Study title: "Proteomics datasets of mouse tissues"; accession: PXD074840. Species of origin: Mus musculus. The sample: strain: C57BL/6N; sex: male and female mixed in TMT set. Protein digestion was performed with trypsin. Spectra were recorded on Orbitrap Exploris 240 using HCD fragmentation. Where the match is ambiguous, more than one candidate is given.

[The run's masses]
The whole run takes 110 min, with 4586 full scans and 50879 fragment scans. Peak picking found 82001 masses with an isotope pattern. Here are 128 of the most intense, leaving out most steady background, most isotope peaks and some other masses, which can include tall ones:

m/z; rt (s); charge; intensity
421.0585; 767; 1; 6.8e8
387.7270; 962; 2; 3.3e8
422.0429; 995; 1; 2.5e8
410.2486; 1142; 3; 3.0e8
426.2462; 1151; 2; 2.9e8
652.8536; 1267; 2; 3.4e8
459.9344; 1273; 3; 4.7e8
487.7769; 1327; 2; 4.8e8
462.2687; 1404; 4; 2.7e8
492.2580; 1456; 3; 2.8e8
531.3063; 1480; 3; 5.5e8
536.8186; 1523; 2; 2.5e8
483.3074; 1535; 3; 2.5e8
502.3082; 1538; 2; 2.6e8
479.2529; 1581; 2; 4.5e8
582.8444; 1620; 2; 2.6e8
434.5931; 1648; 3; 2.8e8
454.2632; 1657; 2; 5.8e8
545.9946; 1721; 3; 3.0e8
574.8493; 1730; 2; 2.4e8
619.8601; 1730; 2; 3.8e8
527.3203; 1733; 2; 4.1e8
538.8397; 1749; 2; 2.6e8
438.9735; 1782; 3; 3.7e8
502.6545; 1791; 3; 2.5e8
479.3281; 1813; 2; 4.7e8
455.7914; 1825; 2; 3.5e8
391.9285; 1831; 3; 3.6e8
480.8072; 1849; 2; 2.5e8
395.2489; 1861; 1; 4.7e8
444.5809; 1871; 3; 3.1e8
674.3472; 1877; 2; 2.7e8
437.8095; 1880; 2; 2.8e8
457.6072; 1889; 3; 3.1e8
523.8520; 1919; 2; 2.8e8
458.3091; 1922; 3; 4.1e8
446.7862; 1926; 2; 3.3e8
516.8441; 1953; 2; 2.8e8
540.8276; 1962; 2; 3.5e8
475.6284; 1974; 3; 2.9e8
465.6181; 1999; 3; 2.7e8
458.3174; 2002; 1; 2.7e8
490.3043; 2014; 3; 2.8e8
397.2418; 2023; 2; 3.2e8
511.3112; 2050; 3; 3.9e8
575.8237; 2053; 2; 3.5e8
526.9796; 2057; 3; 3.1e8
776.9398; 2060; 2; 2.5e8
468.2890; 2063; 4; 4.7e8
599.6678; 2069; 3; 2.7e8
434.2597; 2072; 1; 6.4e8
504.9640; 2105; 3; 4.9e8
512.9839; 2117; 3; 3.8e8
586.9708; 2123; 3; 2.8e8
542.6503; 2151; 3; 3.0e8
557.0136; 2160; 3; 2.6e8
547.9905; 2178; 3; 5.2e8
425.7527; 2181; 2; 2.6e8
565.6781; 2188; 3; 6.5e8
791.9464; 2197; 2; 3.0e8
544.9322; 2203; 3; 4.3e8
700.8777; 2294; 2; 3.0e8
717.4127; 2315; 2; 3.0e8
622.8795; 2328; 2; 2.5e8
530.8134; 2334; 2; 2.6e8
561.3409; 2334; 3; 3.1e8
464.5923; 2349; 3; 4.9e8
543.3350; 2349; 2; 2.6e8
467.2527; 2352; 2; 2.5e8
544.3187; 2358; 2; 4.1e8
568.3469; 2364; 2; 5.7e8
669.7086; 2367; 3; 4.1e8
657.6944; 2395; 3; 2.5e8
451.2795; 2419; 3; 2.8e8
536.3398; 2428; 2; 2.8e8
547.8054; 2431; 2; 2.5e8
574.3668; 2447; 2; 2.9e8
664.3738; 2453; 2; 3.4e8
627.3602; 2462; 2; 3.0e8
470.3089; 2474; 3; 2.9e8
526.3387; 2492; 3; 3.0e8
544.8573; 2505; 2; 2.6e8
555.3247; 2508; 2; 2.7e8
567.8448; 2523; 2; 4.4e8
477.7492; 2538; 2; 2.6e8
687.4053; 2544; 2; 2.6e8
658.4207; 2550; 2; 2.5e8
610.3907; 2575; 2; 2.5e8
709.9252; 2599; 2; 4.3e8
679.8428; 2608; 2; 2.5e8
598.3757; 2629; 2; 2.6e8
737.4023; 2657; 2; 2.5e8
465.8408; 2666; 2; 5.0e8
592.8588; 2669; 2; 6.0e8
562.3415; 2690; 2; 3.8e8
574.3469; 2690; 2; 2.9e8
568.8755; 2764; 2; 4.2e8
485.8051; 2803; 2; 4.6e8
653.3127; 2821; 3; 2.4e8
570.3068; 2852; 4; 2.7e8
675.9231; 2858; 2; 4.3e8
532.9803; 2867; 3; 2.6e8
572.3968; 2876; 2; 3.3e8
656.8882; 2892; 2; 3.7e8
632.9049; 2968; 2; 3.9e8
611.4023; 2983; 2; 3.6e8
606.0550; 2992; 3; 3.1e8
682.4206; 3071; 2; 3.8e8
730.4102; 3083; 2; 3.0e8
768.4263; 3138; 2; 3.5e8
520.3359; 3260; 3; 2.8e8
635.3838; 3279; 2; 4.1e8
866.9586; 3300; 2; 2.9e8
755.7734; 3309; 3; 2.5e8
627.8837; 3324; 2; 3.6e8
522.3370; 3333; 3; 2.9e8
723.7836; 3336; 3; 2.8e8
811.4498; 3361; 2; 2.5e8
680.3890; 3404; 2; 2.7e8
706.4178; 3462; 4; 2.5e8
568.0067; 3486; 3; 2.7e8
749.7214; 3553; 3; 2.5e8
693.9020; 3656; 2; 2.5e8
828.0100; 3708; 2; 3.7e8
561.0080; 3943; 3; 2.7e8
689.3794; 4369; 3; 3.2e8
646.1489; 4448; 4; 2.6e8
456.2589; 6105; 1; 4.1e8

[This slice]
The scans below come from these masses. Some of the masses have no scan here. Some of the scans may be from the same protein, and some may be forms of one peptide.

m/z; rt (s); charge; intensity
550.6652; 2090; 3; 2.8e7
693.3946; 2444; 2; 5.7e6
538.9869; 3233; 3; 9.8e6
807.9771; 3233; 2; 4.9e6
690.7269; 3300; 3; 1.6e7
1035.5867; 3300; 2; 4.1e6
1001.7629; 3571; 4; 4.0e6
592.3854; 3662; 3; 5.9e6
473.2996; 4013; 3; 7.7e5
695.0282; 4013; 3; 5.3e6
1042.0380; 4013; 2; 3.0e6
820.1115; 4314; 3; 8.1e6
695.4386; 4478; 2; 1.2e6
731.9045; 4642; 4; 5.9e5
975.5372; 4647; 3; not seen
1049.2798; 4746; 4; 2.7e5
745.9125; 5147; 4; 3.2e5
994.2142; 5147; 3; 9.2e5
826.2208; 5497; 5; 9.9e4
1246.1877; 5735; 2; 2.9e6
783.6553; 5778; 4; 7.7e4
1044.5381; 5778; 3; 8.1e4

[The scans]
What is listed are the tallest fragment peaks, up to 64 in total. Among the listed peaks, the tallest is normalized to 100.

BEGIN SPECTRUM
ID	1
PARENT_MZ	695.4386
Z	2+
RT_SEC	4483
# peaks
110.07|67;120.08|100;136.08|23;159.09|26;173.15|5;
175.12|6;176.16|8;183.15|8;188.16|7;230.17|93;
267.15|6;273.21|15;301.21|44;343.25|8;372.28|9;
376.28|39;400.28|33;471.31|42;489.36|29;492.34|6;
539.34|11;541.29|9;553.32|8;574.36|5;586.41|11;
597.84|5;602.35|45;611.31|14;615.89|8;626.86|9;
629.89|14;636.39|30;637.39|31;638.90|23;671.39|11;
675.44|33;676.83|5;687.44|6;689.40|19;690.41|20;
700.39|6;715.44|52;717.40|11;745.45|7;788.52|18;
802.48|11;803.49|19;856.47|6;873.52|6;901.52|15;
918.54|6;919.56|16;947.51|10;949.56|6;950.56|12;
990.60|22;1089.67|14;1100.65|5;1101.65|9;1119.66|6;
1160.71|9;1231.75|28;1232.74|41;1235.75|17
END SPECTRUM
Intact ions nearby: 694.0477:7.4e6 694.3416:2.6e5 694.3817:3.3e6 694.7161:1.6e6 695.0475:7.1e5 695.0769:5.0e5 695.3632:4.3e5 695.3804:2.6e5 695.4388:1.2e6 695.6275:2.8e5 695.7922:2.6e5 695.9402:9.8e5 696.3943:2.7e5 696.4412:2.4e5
Candidates, best first:
  [TMT6plex]-AVAMLWK[TMT6plex]L, 99%
Protein: Succinate dehydrogenase [ubiquinone] cytochrome b small subunit, mitochondrial (Sdhd, Q9CXV1)
Peak identities:
159.09 imm. W
230.17 cleaved tag
273.21 a1
301.21 b1
372.28 a2
400.28 b2
471.31 b3
489.36 y2
574.36 a4
602.35 b4
629.89 b7(2+)
675.44 y3
687.44 a5
715.44 b5
788.52 y4
873.52 a6
901.52 b6
919.56 y5
990.60 y6
1089.67 y7

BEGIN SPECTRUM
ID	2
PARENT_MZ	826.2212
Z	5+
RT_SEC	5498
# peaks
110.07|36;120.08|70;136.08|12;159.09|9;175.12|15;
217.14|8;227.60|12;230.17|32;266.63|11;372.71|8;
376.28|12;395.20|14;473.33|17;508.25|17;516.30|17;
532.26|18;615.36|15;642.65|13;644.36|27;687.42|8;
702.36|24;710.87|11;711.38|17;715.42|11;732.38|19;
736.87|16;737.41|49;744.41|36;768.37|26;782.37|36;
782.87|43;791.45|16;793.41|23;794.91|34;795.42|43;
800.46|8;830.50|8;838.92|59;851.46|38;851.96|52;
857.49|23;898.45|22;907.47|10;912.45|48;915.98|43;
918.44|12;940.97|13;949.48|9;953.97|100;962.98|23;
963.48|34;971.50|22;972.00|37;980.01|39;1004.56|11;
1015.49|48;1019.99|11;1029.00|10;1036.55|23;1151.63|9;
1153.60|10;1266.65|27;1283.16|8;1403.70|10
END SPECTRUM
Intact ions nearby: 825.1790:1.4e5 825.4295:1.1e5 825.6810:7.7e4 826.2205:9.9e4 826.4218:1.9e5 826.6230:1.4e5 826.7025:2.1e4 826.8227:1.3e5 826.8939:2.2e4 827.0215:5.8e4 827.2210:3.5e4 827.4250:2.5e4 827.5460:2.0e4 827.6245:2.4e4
Candidates, best first:
  [TMT6plex]-AAGSVELFFDHC[Carbamidomethyl]LFTMLQELDK[TMT6plex]TPGESLHGYR, 99%
Protein: Transmembrane protein 214 (Tmem214, Q8BM55)
Peak identities:
110.07 imm. H
120.08 imm. F
136.08 imm. Y
175.12 y1
230.17 cleaved tag
266.63 y4(2+)
395.20 y3
508.25 y9(2+)
516.30 b4
532.26 y4
615.36 b5
687.42 LDK[TMT6plex]T internal
702.36 b11(2+)
715.42 ELDK[TMT6plex] internal
732.38 y6
737.41 y11(2+)
744.41 b6
782.37 b12(2+)
782.87 b12(2+)+i
794.91 y12(2+)
795.42 y12(2+)+i
838.92 b13(2+)
851.46 y13(2+)
851.96 y13(2+)+i
857.49 b7
907.47 y14-NH3(2+)
912.45 b14(2+)
915.98 y14(2+)
918.44 y8
953.97 b15-H2O(2+)
962.98 b15(2+)
963.48 b15(2+)+i
971.50 y15-NH3(2+)
972.00 y15-NH3(2+)+i
980.01 y15(2+)
1004.56 b8
1015.49 y9
1036.55 y16(2+)
1151.63 b9
1266.65 b10
1403.70 b11

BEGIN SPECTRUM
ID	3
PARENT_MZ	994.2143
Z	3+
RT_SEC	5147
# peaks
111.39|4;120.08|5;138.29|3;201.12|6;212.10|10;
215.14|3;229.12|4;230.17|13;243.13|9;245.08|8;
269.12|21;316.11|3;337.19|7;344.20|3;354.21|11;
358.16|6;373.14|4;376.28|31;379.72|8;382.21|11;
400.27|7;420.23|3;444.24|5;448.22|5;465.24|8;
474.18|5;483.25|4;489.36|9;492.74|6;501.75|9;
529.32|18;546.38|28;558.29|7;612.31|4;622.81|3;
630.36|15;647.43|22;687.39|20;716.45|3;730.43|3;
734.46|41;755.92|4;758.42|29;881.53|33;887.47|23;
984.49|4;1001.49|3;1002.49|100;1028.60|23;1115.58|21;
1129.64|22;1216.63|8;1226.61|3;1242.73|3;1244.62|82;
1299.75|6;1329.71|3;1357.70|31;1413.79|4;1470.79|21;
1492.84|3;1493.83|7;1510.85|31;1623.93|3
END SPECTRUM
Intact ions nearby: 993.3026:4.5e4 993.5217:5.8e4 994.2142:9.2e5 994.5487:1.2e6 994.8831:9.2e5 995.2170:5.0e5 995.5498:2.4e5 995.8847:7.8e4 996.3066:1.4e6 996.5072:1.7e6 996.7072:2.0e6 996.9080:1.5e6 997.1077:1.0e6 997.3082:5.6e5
Candidates, best first:
  [TMT6plex]-GIETGAEDLEILPNGLTFFSTGLK[TMT6plex], 99%
Protein: Serum paraoxonase/arylesterase 1 (Pon1, P52430)
Peak identities:
120.08 imm. F
201.12 DL-CO internal
212.10 PN internal
215.14 LT internal
229.12 DL internal
230.17 cleaved tag
243.13 IE internal
245.08 ED internal
269.12 PNG internal
316.11 AED internal
358.16 EDL internal
373.14 GAED internal
376.28 y1
382.21 LPNG internal
400.27 b2
483.25 PNGLT internal
489.36 y2
529.32 b3
546.38 y3
630.36 b4
647.43 y4
687.39 b5
716.45 y5-H2O
730.43 a6
734.46 y5
755.92 y12(2+)
758.42 b6
881.53 y6
887.47 b7
984.49 b8-H2O
1002.49 b8
1028.60 y7
1115.58 b9
1129.64 y8
1216.63 a10
1226.61 b10-H2O
1242.73 y9
1244.62 b10
1299.75 y10
1329.71 a11
1357.70 b11
1413.79 y11
1470.79 b12
1492.84 y12-H2O
1493.83 y12-NH3
1510.85 y12
1623.93 y13

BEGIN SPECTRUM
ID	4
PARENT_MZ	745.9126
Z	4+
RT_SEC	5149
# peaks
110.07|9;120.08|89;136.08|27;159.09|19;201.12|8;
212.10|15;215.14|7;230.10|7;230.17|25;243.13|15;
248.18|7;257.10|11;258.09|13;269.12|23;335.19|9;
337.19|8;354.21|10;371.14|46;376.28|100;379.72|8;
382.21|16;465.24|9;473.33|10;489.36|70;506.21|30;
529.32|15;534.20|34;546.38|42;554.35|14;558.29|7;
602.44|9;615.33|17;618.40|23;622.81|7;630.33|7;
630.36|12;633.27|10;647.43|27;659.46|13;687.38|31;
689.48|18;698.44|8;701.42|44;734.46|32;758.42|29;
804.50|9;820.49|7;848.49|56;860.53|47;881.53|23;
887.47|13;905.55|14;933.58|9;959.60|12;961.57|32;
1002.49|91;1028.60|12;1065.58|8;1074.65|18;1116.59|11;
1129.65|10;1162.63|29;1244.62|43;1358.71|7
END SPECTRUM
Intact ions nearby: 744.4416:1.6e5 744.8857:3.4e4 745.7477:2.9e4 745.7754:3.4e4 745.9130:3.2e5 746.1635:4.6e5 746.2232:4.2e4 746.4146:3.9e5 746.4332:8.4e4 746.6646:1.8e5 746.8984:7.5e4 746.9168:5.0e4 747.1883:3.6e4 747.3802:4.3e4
The same neutral mass as scan 3, at another charge and at about the same time. The peaks in common include that scan's y1, y2, y3, y4, y5, y6, y7 and y8.
Candidates, best first:
  [TMT6plex]-GIETGAEDLEILPNGLTFFSTGLK[TMT6plex], 99%
Protein: Serum paraoxonase/arylesterase 1 (Pon1, P52430)
Peak identities:
120.08 imm. F
212.10 PN internal
215.14 LT internal
230.17 cleaved tag
243.13 IE internal
269.12 PNG internal
376.28 y1
382.21 LPNG internal
489.36 y2
529.32 b3
546.38 y3
630.33 PNGLTF internal
630.36 b4
647.43 y4
687.38 b5
734.46 y5
758.42 b6
881.53 y6
887.47 b7
1002.49 b8
1028.60 y7
1129.65 y8
1244.62 b10
Apparently also in the isolation window: [TMT6plex]-GPGLFFILPC[Carbamidomethyl]TDSLIK[TMT6plex] [z=3] - b4 554.35, y3 602.44, y4 689.48, b5 701.42, y5 804.50, b6 848.49, y6 905.55, b7 961.57, y7 1065.58, b8 1074.65, y8 1162.63

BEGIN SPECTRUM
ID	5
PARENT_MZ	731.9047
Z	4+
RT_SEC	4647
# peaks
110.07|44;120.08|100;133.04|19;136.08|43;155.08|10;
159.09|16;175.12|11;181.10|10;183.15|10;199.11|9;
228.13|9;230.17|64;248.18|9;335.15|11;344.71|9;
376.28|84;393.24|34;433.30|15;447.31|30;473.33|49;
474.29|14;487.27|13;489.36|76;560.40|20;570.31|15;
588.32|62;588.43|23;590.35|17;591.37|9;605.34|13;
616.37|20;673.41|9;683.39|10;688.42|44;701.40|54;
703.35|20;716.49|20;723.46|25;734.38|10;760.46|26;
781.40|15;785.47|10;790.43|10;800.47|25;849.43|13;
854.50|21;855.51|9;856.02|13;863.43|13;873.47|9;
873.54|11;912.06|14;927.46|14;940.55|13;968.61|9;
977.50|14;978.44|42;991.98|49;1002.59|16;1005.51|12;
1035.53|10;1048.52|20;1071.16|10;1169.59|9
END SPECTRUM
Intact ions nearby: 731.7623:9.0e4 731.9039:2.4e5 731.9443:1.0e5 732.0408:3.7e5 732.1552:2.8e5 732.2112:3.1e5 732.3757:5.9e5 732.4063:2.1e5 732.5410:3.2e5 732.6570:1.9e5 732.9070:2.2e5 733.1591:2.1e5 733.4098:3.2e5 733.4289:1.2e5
Candidates, best first:
  [TMT6plex]-MLMEEDPEK[TMT6plex]YEELLQVIK[TMT6plex], 99%
Protein: NADPH-dependent 3-demethoxyubiquinone 3-hydroxylase, mitochondrial (Coq7, P97478)
Peak identities:
136.08 imm. Y
230.17 cleaved tag
376.28 y1
474.29 b2
489.36 y2
588.43 y3
605.34 b3
716.49 y4
734.38 b4
781.40 b9(2+)
863.43 b5
927.46 b11(2+)
978.44 b6
991.98 b12(2+)
1005.51 PEK[TMT6plex]YEE internal
1048.52 b13(2+)

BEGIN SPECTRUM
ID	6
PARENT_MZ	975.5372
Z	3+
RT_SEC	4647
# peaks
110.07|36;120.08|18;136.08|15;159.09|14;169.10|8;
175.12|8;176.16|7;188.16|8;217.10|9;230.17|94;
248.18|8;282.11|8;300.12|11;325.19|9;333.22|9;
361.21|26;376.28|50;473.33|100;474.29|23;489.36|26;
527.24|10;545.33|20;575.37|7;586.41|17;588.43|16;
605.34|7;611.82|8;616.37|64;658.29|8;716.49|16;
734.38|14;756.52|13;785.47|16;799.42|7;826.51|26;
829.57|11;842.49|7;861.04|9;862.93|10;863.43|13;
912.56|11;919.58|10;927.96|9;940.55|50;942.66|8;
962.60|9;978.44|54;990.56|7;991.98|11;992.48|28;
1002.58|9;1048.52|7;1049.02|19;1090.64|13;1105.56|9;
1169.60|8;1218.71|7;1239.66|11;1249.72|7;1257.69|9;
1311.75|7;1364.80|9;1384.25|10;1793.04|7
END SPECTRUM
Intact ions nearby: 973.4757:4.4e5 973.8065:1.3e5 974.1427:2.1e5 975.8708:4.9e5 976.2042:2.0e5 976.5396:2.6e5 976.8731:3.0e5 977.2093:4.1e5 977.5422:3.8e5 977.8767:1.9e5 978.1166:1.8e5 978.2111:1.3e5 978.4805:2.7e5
Same neutral mass as scan 5, at another charge and at about the same time. Recurring here: scan 5's b5, b6, b12(2+), b13(2+), y1, y2, y3 and y4.
Candidates, best first:
  [TMT6plex]-MLMEEDPEK[TMT6plex]YEELLQVIK[TMT6plex], 99%
Protein: NADPH-dependent 3-demethoxyubiquinone 3-hydroxylase, mitochondrial (Coq7, P97478)
Peak identities:
136.08 imm. Y
230.17 cleaved tag
333.22 a1
361.21 b1
376.28 y1
474.29 b2
489.36 y2
588.43 y3
605.34 b3
716.49 y4
734.38 b4
829.57 y5
861.04 y10(2+)
862.93 b10(2+)
863.43 b5
942.66 y6
978.44 b6
991.98 b12(2+)
1048.52 b13(2+)

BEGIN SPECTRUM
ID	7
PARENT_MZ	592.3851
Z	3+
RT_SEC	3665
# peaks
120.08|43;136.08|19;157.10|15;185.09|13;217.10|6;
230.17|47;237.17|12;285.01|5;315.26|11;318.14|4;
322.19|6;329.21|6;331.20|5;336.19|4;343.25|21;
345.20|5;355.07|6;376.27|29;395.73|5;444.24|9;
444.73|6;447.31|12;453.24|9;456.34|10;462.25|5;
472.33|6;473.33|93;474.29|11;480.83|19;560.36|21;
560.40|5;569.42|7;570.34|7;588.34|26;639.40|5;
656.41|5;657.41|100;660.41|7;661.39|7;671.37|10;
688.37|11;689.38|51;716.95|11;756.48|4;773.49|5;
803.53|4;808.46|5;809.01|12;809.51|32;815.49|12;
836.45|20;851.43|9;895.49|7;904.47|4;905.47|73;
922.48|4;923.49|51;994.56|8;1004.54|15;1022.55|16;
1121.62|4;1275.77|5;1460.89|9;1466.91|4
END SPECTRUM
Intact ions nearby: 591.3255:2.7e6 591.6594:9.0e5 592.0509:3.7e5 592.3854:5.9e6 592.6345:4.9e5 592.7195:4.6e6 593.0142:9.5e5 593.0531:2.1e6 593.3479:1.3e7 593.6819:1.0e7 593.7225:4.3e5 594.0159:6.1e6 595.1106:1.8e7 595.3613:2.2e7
Candidates, best first:
  [TMT6plex]-ILLMDLNK[TMT6plex]K[TMT6plex], 90%
Protein: Serum paraoxonase/arylesterase 1 (Pon1, P52430)
Peak identities:
230.17 cleaved tag
315.26 a1
343.25 b1
376.27 y1
456.34 b2
480.83 y4(2+)
569.42 b3
660.41 y7(2+)
716.95 y8(2+)
815.49 b5
Apparently also in the isolation window: [TMT6plex]-IMNTFSVVPSPK[TMT6plex] [z=3] - y2 473.33, b2 474.29, y3 560.36, b3 588.34, y4 657.41, b4 689.38, y5 756.48, b5 836.45, b6 923.49, b7 1022.55, b8 1121.62

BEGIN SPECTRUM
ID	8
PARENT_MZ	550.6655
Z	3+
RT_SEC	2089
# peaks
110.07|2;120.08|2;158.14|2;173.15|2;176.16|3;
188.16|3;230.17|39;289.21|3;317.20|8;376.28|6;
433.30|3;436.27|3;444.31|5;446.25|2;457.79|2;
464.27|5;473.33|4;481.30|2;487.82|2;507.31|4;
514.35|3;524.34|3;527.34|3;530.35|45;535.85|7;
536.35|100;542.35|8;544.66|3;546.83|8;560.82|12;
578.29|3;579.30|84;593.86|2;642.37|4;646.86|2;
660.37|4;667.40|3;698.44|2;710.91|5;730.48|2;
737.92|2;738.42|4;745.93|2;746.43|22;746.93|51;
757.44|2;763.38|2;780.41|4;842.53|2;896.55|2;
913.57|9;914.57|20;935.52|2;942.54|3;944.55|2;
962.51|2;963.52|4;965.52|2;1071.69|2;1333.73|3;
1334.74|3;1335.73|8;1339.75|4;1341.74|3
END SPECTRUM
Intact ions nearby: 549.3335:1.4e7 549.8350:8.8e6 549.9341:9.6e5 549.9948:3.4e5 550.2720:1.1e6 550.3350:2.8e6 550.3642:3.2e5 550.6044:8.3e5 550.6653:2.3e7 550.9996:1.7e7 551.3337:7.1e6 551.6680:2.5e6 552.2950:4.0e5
Candidates, best first:
  [TMT6plex]-SFDPSK[TMT6plex]PGK[TMT6plex], 99%
Protein: Serum paraoxonase/arylesterase 1 (Pon1, P52430)
Peak identities:
120.08 imm. F
230.17 cleaved tag
289.21 a1
317.20 b1
376.28 y1
433.30 y2
436.27 a2
444.31 y4(2+)
464.27 b2
487.82 y5(2+)
524.34 PSK[TMT6plex]-H2O internal
527.34 y6-H2O(2+)
530.35 y3
536.35 y6(2+)
542.35 PSK[TMT6plex] internal
544.66 precursor-H2O(3+)
560.82 b6(2+)
579.30 b3
593.86 y7(2+)
667.40 y8(2+)
763.38 b5
1071.69 y6

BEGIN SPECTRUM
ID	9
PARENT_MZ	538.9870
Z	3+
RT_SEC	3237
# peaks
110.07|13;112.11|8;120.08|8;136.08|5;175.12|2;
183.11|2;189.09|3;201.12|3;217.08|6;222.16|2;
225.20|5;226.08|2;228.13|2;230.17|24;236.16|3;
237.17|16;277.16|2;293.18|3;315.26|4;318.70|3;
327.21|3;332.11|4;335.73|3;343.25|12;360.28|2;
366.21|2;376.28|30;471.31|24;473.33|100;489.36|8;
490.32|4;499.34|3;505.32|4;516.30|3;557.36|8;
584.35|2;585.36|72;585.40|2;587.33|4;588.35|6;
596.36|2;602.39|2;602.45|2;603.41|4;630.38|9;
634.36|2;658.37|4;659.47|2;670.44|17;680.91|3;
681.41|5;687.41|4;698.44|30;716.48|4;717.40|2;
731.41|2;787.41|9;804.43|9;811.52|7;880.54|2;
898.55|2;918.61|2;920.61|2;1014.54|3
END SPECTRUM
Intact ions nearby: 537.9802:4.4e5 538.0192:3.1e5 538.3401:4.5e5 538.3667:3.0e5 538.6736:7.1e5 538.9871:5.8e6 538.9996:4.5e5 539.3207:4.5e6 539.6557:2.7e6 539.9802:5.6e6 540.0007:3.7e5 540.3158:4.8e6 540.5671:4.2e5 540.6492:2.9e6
Candidates, best first:
  [TMT6plex]-IQNILSEDPK[TMT6plex], 99%
Protein: Serum paraoxonase/arylesterase 1 (Pon1, P52430)
Peak identities:
183.11 LS-H2O internal
189.09 SE-CO internal
201.12 LS internal
217.08 SE internal
228.13 NI internal
230.17 cleaved tag
237.17 y2(2+)
315.26 a1
332.11 SED internal
343.25 b1
376.28 y1
471.31 b2
473.33 y2
557.36 a3
585.36 b3
588.35 y3
670.44 a4
681.41 b4-NH3
698.44 b4
717.40 y4
804.43 y5
811.52 b5
880.54 b6-H2O
898.55 b6

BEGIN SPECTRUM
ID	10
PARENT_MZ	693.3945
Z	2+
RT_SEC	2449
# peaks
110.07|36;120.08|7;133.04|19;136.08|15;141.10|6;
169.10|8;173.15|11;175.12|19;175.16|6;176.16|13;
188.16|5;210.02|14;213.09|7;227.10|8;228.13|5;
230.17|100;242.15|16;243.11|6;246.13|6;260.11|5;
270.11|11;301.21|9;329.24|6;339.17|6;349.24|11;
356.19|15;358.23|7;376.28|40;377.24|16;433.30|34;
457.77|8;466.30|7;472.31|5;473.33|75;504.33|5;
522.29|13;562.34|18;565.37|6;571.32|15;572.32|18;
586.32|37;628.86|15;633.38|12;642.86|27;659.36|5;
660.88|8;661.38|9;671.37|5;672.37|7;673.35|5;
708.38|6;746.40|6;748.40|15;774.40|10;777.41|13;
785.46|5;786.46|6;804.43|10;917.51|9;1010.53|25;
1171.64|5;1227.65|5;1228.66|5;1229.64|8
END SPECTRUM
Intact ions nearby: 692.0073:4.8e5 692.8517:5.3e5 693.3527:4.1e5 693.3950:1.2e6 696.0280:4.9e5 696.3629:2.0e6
Relative to scan 9, the neutral mass is about 229.16 Da lighter. Shared peaks include that scan's y1, y2 and y5. Shifted by that mass: scan 9's b2 to 242.15, b3 to 356.19.
Candidates, best first:
  IQNILSEDPK[TMT6plex], 99%
Protein: Serum paraoxonase/arylesterase 1 (Pon1, P52430)
Peak identities:
230.17 cleaved tag
242.15 b2
339.17 b3-NH3
356.19 b3
376.28 y1
473.33 y2
804.43 y5
917.51 y6

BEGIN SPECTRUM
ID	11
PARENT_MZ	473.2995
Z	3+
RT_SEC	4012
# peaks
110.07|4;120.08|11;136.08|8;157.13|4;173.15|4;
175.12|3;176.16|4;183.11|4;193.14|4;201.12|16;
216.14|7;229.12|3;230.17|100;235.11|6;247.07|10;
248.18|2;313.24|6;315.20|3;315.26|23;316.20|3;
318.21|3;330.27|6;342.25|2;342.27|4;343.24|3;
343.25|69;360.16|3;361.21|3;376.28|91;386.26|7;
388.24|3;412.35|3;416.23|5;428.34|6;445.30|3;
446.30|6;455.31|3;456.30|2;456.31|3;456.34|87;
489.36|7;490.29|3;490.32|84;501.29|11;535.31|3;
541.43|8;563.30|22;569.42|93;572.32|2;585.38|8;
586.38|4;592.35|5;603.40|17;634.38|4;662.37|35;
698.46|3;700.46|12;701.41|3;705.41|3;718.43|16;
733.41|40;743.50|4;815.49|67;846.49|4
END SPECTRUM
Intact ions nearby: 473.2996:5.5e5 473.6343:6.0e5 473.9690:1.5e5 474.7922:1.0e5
Relative to scan 7, the neutral mass is about 357.26 Da lighter. Shared peaks include scan 7's b1, b2, b3, b5 and y1.
Candidates, best first:
  [TMT6plex]-ILLMDLNK[TMT6plex], 99%
Protein: Serum paraoxonase/arylesterase 1 (Pon1, P52430)
Peak identities:
201.12 DL-CO internal
229.12 DL internal
230.17 cleaved tag
247.07 MD internal
315.26 a1
343.25 b1
360.16 LMD internal
376.28 y1
416.23 y5-H2O(2+)
428.34 a2
456.34 b2
490.32 y2
541.43 a3
569.42 b3
586.38 y3-NH3
603.40 y3
700.46 b4
701.41 y4-NH3
718.43 y4
815.49 b5

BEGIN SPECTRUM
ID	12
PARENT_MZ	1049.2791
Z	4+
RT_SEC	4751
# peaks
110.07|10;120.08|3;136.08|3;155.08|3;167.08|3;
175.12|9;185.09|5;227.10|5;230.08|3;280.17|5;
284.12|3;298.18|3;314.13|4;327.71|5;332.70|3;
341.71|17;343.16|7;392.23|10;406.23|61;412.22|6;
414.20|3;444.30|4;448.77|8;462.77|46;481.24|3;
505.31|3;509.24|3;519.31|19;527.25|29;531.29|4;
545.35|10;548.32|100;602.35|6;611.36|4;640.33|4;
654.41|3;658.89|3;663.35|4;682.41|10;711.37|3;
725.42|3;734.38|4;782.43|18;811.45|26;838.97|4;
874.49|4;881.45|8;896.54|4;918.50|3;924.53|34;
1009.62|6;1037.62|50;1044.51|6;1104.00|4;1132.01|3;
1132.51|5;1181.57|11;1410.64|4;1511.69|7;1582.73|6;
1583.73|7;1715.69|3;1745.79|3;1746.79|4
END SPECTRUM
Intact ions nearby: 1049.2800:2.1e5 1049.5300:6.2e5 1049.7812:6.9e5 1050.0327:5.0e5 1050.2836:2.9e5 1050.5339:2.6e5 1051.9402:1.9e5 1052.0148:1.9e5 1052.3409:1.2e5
Candidates, best first:
  [TMT6plex]-TITHELLPSINDIAAIGPESFYATNDHYFADPYLR, 99%
Protein: Serum paraoxonase/arylesterase 1 (Pon1, P52430)
Peak identities:
110.07 imm. H
120.08 imm. F
136.08 imm. Y
155.08 GP internal
167.08 PS-H2O internal
175.12 y1
185.09 PS internal
227.10 PE internal
230.08 ND internal
280.17 LPS-H2O internal
284.12 GPE internal
298.18 LPS internal
314.13 PES internal
332.70 b4-H2O(2+)
341.71 b4(2+)
343.16 IND internal
406.23 b5(2+)
412.22 PSIN internal
414.20 NDIA internal
444.30 b2
462.77 b6(2+)
481.24 ITHE internal
519.31 b7(2+)
527.25 PSIND internal
531.29 y4-NH3
545.35 b3
548.32 y4
602.35 b9-H2O(2+)
611.36 b9(2+)
640.33 PSINDI internal
654.41 a4
658.89 b10-H2O(2+)
663.35 y5
682.41 b4
734.38 y6
782.43 b12(2+)
811.45 b5
838.97 b13(2+)
874.49 b14(2+)
881.45 y7
896.54 a6
924.53 b6
1009.62 a7
1037.62 b7
1044.51 y8
1132.01 y19(2+)
1132.51 y19(2+)+i
1181.57 y9
1410.64 y11
1511.69 y12
1582.73 y13
1583.73 y13+i
1745.79 y14
1746.79 y14+i

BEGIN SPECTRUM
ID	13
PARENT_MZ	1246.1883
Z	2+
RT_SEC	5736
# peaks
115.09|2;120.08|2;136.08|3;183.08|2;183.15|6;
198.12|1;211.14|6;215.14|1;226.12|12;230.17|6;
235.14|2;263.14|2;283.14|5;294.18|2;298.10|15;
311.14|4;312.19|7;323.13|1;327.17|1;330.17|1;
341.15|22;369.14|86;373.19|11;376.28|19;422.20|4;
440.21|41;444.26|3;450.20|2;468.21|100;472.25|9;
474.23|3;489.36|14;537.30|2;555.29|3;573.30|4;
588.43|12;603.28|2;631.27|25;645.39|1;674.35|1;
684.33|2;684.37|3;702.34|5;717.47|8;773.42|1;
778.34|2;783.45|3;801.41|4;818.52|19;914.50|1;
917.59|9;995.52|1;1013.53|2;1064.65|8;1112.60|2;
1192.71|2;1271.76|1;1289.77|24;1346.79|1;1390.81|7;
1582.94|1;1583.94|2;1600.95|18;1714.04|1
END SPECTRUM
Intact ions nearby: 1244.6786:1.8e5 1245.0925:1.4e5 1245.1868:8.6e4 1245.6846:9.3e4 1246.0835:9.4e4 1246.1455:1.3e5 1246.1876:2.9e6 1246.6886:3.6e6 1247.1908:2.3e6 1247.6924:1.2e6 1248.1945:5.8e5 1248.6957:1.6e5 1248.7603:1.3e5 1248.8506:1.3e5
Candidates, best first: none found

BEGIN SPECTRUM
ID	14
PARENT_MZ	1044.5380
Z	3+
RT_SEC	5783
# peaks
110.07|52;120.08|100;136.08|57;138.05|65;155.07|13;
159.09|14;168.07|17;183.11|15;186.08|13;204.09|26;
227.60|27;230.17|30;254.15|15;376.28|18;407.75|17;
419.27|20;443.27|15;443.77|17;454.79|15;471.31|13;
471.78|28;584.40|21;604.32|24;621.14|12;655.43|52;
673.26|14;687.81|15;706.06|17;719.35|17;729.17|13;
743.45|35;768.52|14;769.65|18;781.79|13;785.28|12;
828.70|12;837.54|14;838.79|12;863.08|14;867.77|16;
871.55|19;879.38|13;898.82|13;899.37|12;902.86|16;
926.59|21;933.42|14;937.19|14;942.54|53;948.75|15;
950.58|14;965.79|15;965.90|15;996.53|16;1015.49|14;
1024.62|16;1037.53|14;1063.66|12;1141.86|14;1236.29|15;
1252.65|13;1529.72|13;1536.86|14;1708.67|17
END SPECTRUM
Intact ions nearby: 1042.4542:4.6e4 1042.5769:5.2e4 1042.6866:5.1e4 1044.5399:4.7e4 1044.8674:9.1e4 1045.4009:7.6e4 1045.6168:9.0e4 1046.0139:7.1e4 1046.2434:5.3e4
Candidates, best first:
  [TMT6plex]-AGLLALSALTFAGLC[Carbamidomethyl]YFNYHDVGIC[Carbamidomethyl]R, 90%
Protein: Succinate dehydrogenase [ubiquinone] cytochrome b small subunit, mitochondrial (Sdhd, Q9CXV1)
Peak identities:
110.07 imm. H
120.08 imm. F
136.08 imm. Y
230.17 cleaved tag
471.31 b3
584.40 b4
604.32 y5
655.43 b5
719.35 y6
768.52 b6
837.54 b7-H2O
926.59 b8

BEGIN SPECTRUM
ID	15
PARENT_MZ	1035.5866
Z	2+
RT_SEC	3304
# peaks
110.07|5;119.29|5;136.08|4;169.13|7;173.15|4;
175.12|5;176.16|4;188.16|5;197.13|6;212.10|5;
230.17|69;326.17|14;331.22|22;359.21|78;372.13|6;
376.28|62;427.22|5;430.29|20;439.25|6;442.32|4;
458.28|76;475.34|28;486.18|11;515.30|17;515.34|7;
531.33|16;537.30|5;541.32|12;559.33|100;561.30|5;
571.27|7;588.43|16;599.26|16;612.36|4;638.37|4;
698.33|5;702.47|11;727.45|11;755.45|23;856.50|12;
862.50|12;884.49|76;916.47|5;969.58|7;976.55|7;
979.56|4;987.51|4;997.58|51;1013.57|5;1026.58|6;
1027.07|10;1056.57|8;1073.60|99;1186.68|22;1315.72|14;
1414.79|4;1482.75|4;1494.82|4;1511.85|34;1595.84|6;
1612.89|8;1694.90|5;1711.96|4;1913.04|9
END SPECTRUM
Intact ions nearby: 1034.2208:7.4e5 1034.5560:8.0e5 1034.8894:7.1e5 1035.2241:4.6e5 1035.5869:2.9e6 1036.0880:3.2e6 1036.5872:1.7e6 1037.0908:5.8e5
Candidates, best first:
  [TMT6plex]-EVTPVELPNC[Carbamidomethyl]NLVK[TMT6plex], 99%
Protein: Serum paraoxonase/arylesterase 1 (Pon1, P52430)
Peak identities:
169.13 PV-CO internal
197.13 PV internal
212.10 PN internal
230.17 cleaved tag
326.17 PVE internal
331.22 a1
359.21 b1
372.13 PNC[Carbamidomethyl] internal
376.28 y1
427.22 TPVE internal
430.29 a2
439.25 PVEL internal
458.28 b2
475.34 y2
486.18 PNC[Carbamidomethyl]N internal
531.33 a3
537.30 y7(2+)
541.32 b3-H2O
559.33 b3
588.43 y3
599.26 PNC[Carbamidomethyl]NL internal
638.37 b4-H2O
698.33 PNC[Carbamidomethyl]NLV internal
702.47 y4
727.45 a5
755.45 b5
856.50 a6
862.50 y5
884.49 b6
969.58 a7
976.55 y6
979.56 b7-H2O
997.58 b7
1026.58 precursor-H2O(2+)
1027.07 precursor-NH3(2+)
1056.57 y7-NH3
1073.60 y7
1186.68 y8
1315.72 y9
1414.79 y10
1482.75 b11
1494.82 y11-NH3
1511.85 y11
1595.84 b12
1612.89 y12
1694.90 b13
1711.96 y13

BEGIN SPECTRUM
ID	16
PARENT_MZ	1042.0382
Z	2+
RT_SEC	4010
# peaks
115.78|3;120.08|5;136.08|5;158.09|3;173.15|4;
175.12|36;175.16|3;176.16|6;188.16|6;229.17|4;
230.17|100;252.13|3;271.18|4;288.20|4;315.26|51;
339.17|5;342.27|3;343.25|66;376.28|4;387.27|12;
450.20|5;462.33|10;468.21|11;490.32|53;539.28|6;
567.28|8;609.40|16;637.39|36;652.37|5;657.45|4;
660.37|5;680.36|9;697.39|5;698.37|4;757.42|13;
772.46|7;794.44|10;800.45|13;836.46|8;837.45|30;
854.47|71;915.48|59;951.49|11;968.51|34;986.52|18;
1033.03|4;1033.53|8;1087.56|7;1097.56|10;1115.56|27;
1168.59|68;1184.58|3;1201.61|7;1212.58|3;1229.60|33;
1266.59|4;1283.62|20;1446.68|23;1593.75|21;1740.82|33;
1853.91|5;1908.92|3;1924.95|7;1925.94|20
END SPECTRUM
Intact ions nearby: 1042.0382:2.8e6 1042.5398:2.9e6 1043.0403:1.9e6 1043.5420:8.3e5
Candidates, best first:
  [TMT6plex]-IFFYDAENPPGSEVLR, 99%
Protein: Serum paraoxonase/arylesterase 1 (Pon1, P52430)
Peak identities:
120.08 imm. F
136.08 imm. Y
158.09 y1-NH3
175.12 y1
230.17 cleaved tag
252.13 PPG internal
271.18 y2-NH3
288.20 y2
315.26 a1
339.17 PPGS internal
343.25 b1
387.27 y3
462.33 a2
468.21 PPGSE internal
490.32 b2
567.28 PPGSEV internal
609.40 a3
637.39 b3
660.37 y6
757.42 y7
772.46 a4
800.45 b4
836.46 y8-H2O
837.45 y8-NH3
854.47 y8
915.48 b5
951.49 y9-NH3
968.51 y9
986.52 b6
1033.03 precursor-H2O(2+)
1033.53 precursor-NH3(2+)
1087.56 a7
1097.56 y10
1115.56 b7
1168.59 y11
1201.61 a8
1212.58 b8-NH3
1229.60 b8
1266.59 y12-NH3
1283.62 y12
1446.68 y13
1593.75 y14
1740.82 y15

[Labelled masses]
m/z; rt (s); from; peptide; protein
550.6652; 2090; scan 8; [TMT6plex]-SFDPSK[TMT6plex]PGK[TMT6plex]; Pon1
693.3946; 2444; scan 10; IQNILSEDPK[TMT6plex]; Pon1
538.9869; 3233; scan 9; [TMT6plex]-IQNILSEDPK[TMT6plex]; Pon1
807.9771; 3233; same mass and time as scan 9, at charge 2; [TMT6plex]-IQNILSEDPK[TMT6plex]; Pon1
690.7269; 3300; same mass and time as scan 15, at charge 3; [TMT6plex]-EVTPVELPNC[Carbamidomethyl]NLVK[TMT6plex]; Pon1
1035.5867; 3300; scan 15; [TMT6plex]-EVTPVELPNC[Carbamidomethyl]NLVK[TMT6plex]; Pon1
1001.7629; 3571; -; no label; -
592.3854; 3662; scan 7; [TMT6plex]-ILLMDLNK[TMT6plex]K[TMT6plex]; Pon1
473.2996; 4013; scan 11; [TMT6plex]-ILLMDLNK[TMT6plex]; Pon1
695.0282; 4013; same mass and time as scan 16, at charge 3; [TMT6plex]-IFFYDAENPPGSEVLR; Pon1
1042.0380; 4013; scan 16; [TMT6plex]-IFFYDAENPPGSEVLR; Pon1
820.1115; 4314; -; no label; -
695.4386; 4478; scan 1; [TMT6plex]-AVAMLWK[TMT6plex]L; Sdhd
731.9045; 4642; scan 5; [TMT6plex]-MLMEEDPEK[TMT6plex]YEELLQVIK[TMT6plex]; Coq7
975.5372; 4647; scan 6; [TMT6plex]-MLMEEDPEK[TMT6plex]YEELLQVIK[TMT6plex]; Coq7
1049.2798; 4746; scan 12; [TMT6plex]-TITHELLPSINDIAAIGPESFYATNDHYFADPYLR; Pon1
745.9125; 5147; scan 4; [TMT6plex]-GIETGAEDLEILPNGLTFFSTGLK[TMT6plex]; Pon1
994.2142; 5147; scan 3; [TMT6plex]-GIETGAEDLEILPNGLTFFSTGLK[TMT6plex]; Pon1
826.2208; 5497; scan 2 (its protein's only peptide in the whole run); [TMT6plex]-AAGSVELFFDHC[Carbamidomethyl]LFTMLQELDK[TMT6plex]TPGESLHGYR; Tmem214 (rests on one peptide)
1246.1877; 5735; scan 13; no label; -
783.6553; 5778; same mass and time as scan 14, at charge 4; [TMT6plex]-AGLLALSALTFAGLC[Carbamidomethyl]YFNYHDVGIC[Carbamidomethyl]R; Sdhd
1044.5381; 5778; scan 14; [TMT6plex]-AGLLALSALTFAGLC[Carbamidomethyl]YFNYHDVGIC[Carbamidomethyl]R; Sdhd

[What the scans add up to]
- Scans 1 and 14: 2 peptides of Succinate dehydrogenase [ubiquinone] cytochrome b small subunit, mitochondrial (Sdhd, Q9CXV1). These scans cover residues 126-159 of its 159 residues.
- Scans 3, 4, 7, 8, 9, 10, 11, 12, 15 and 16: 8 peptides of Serum paraoxonase/arylesterase 1 (Pon1, P52430). These scans cover residues 33-70, 76-93, 158-192 and 291-316 of its 355 residues.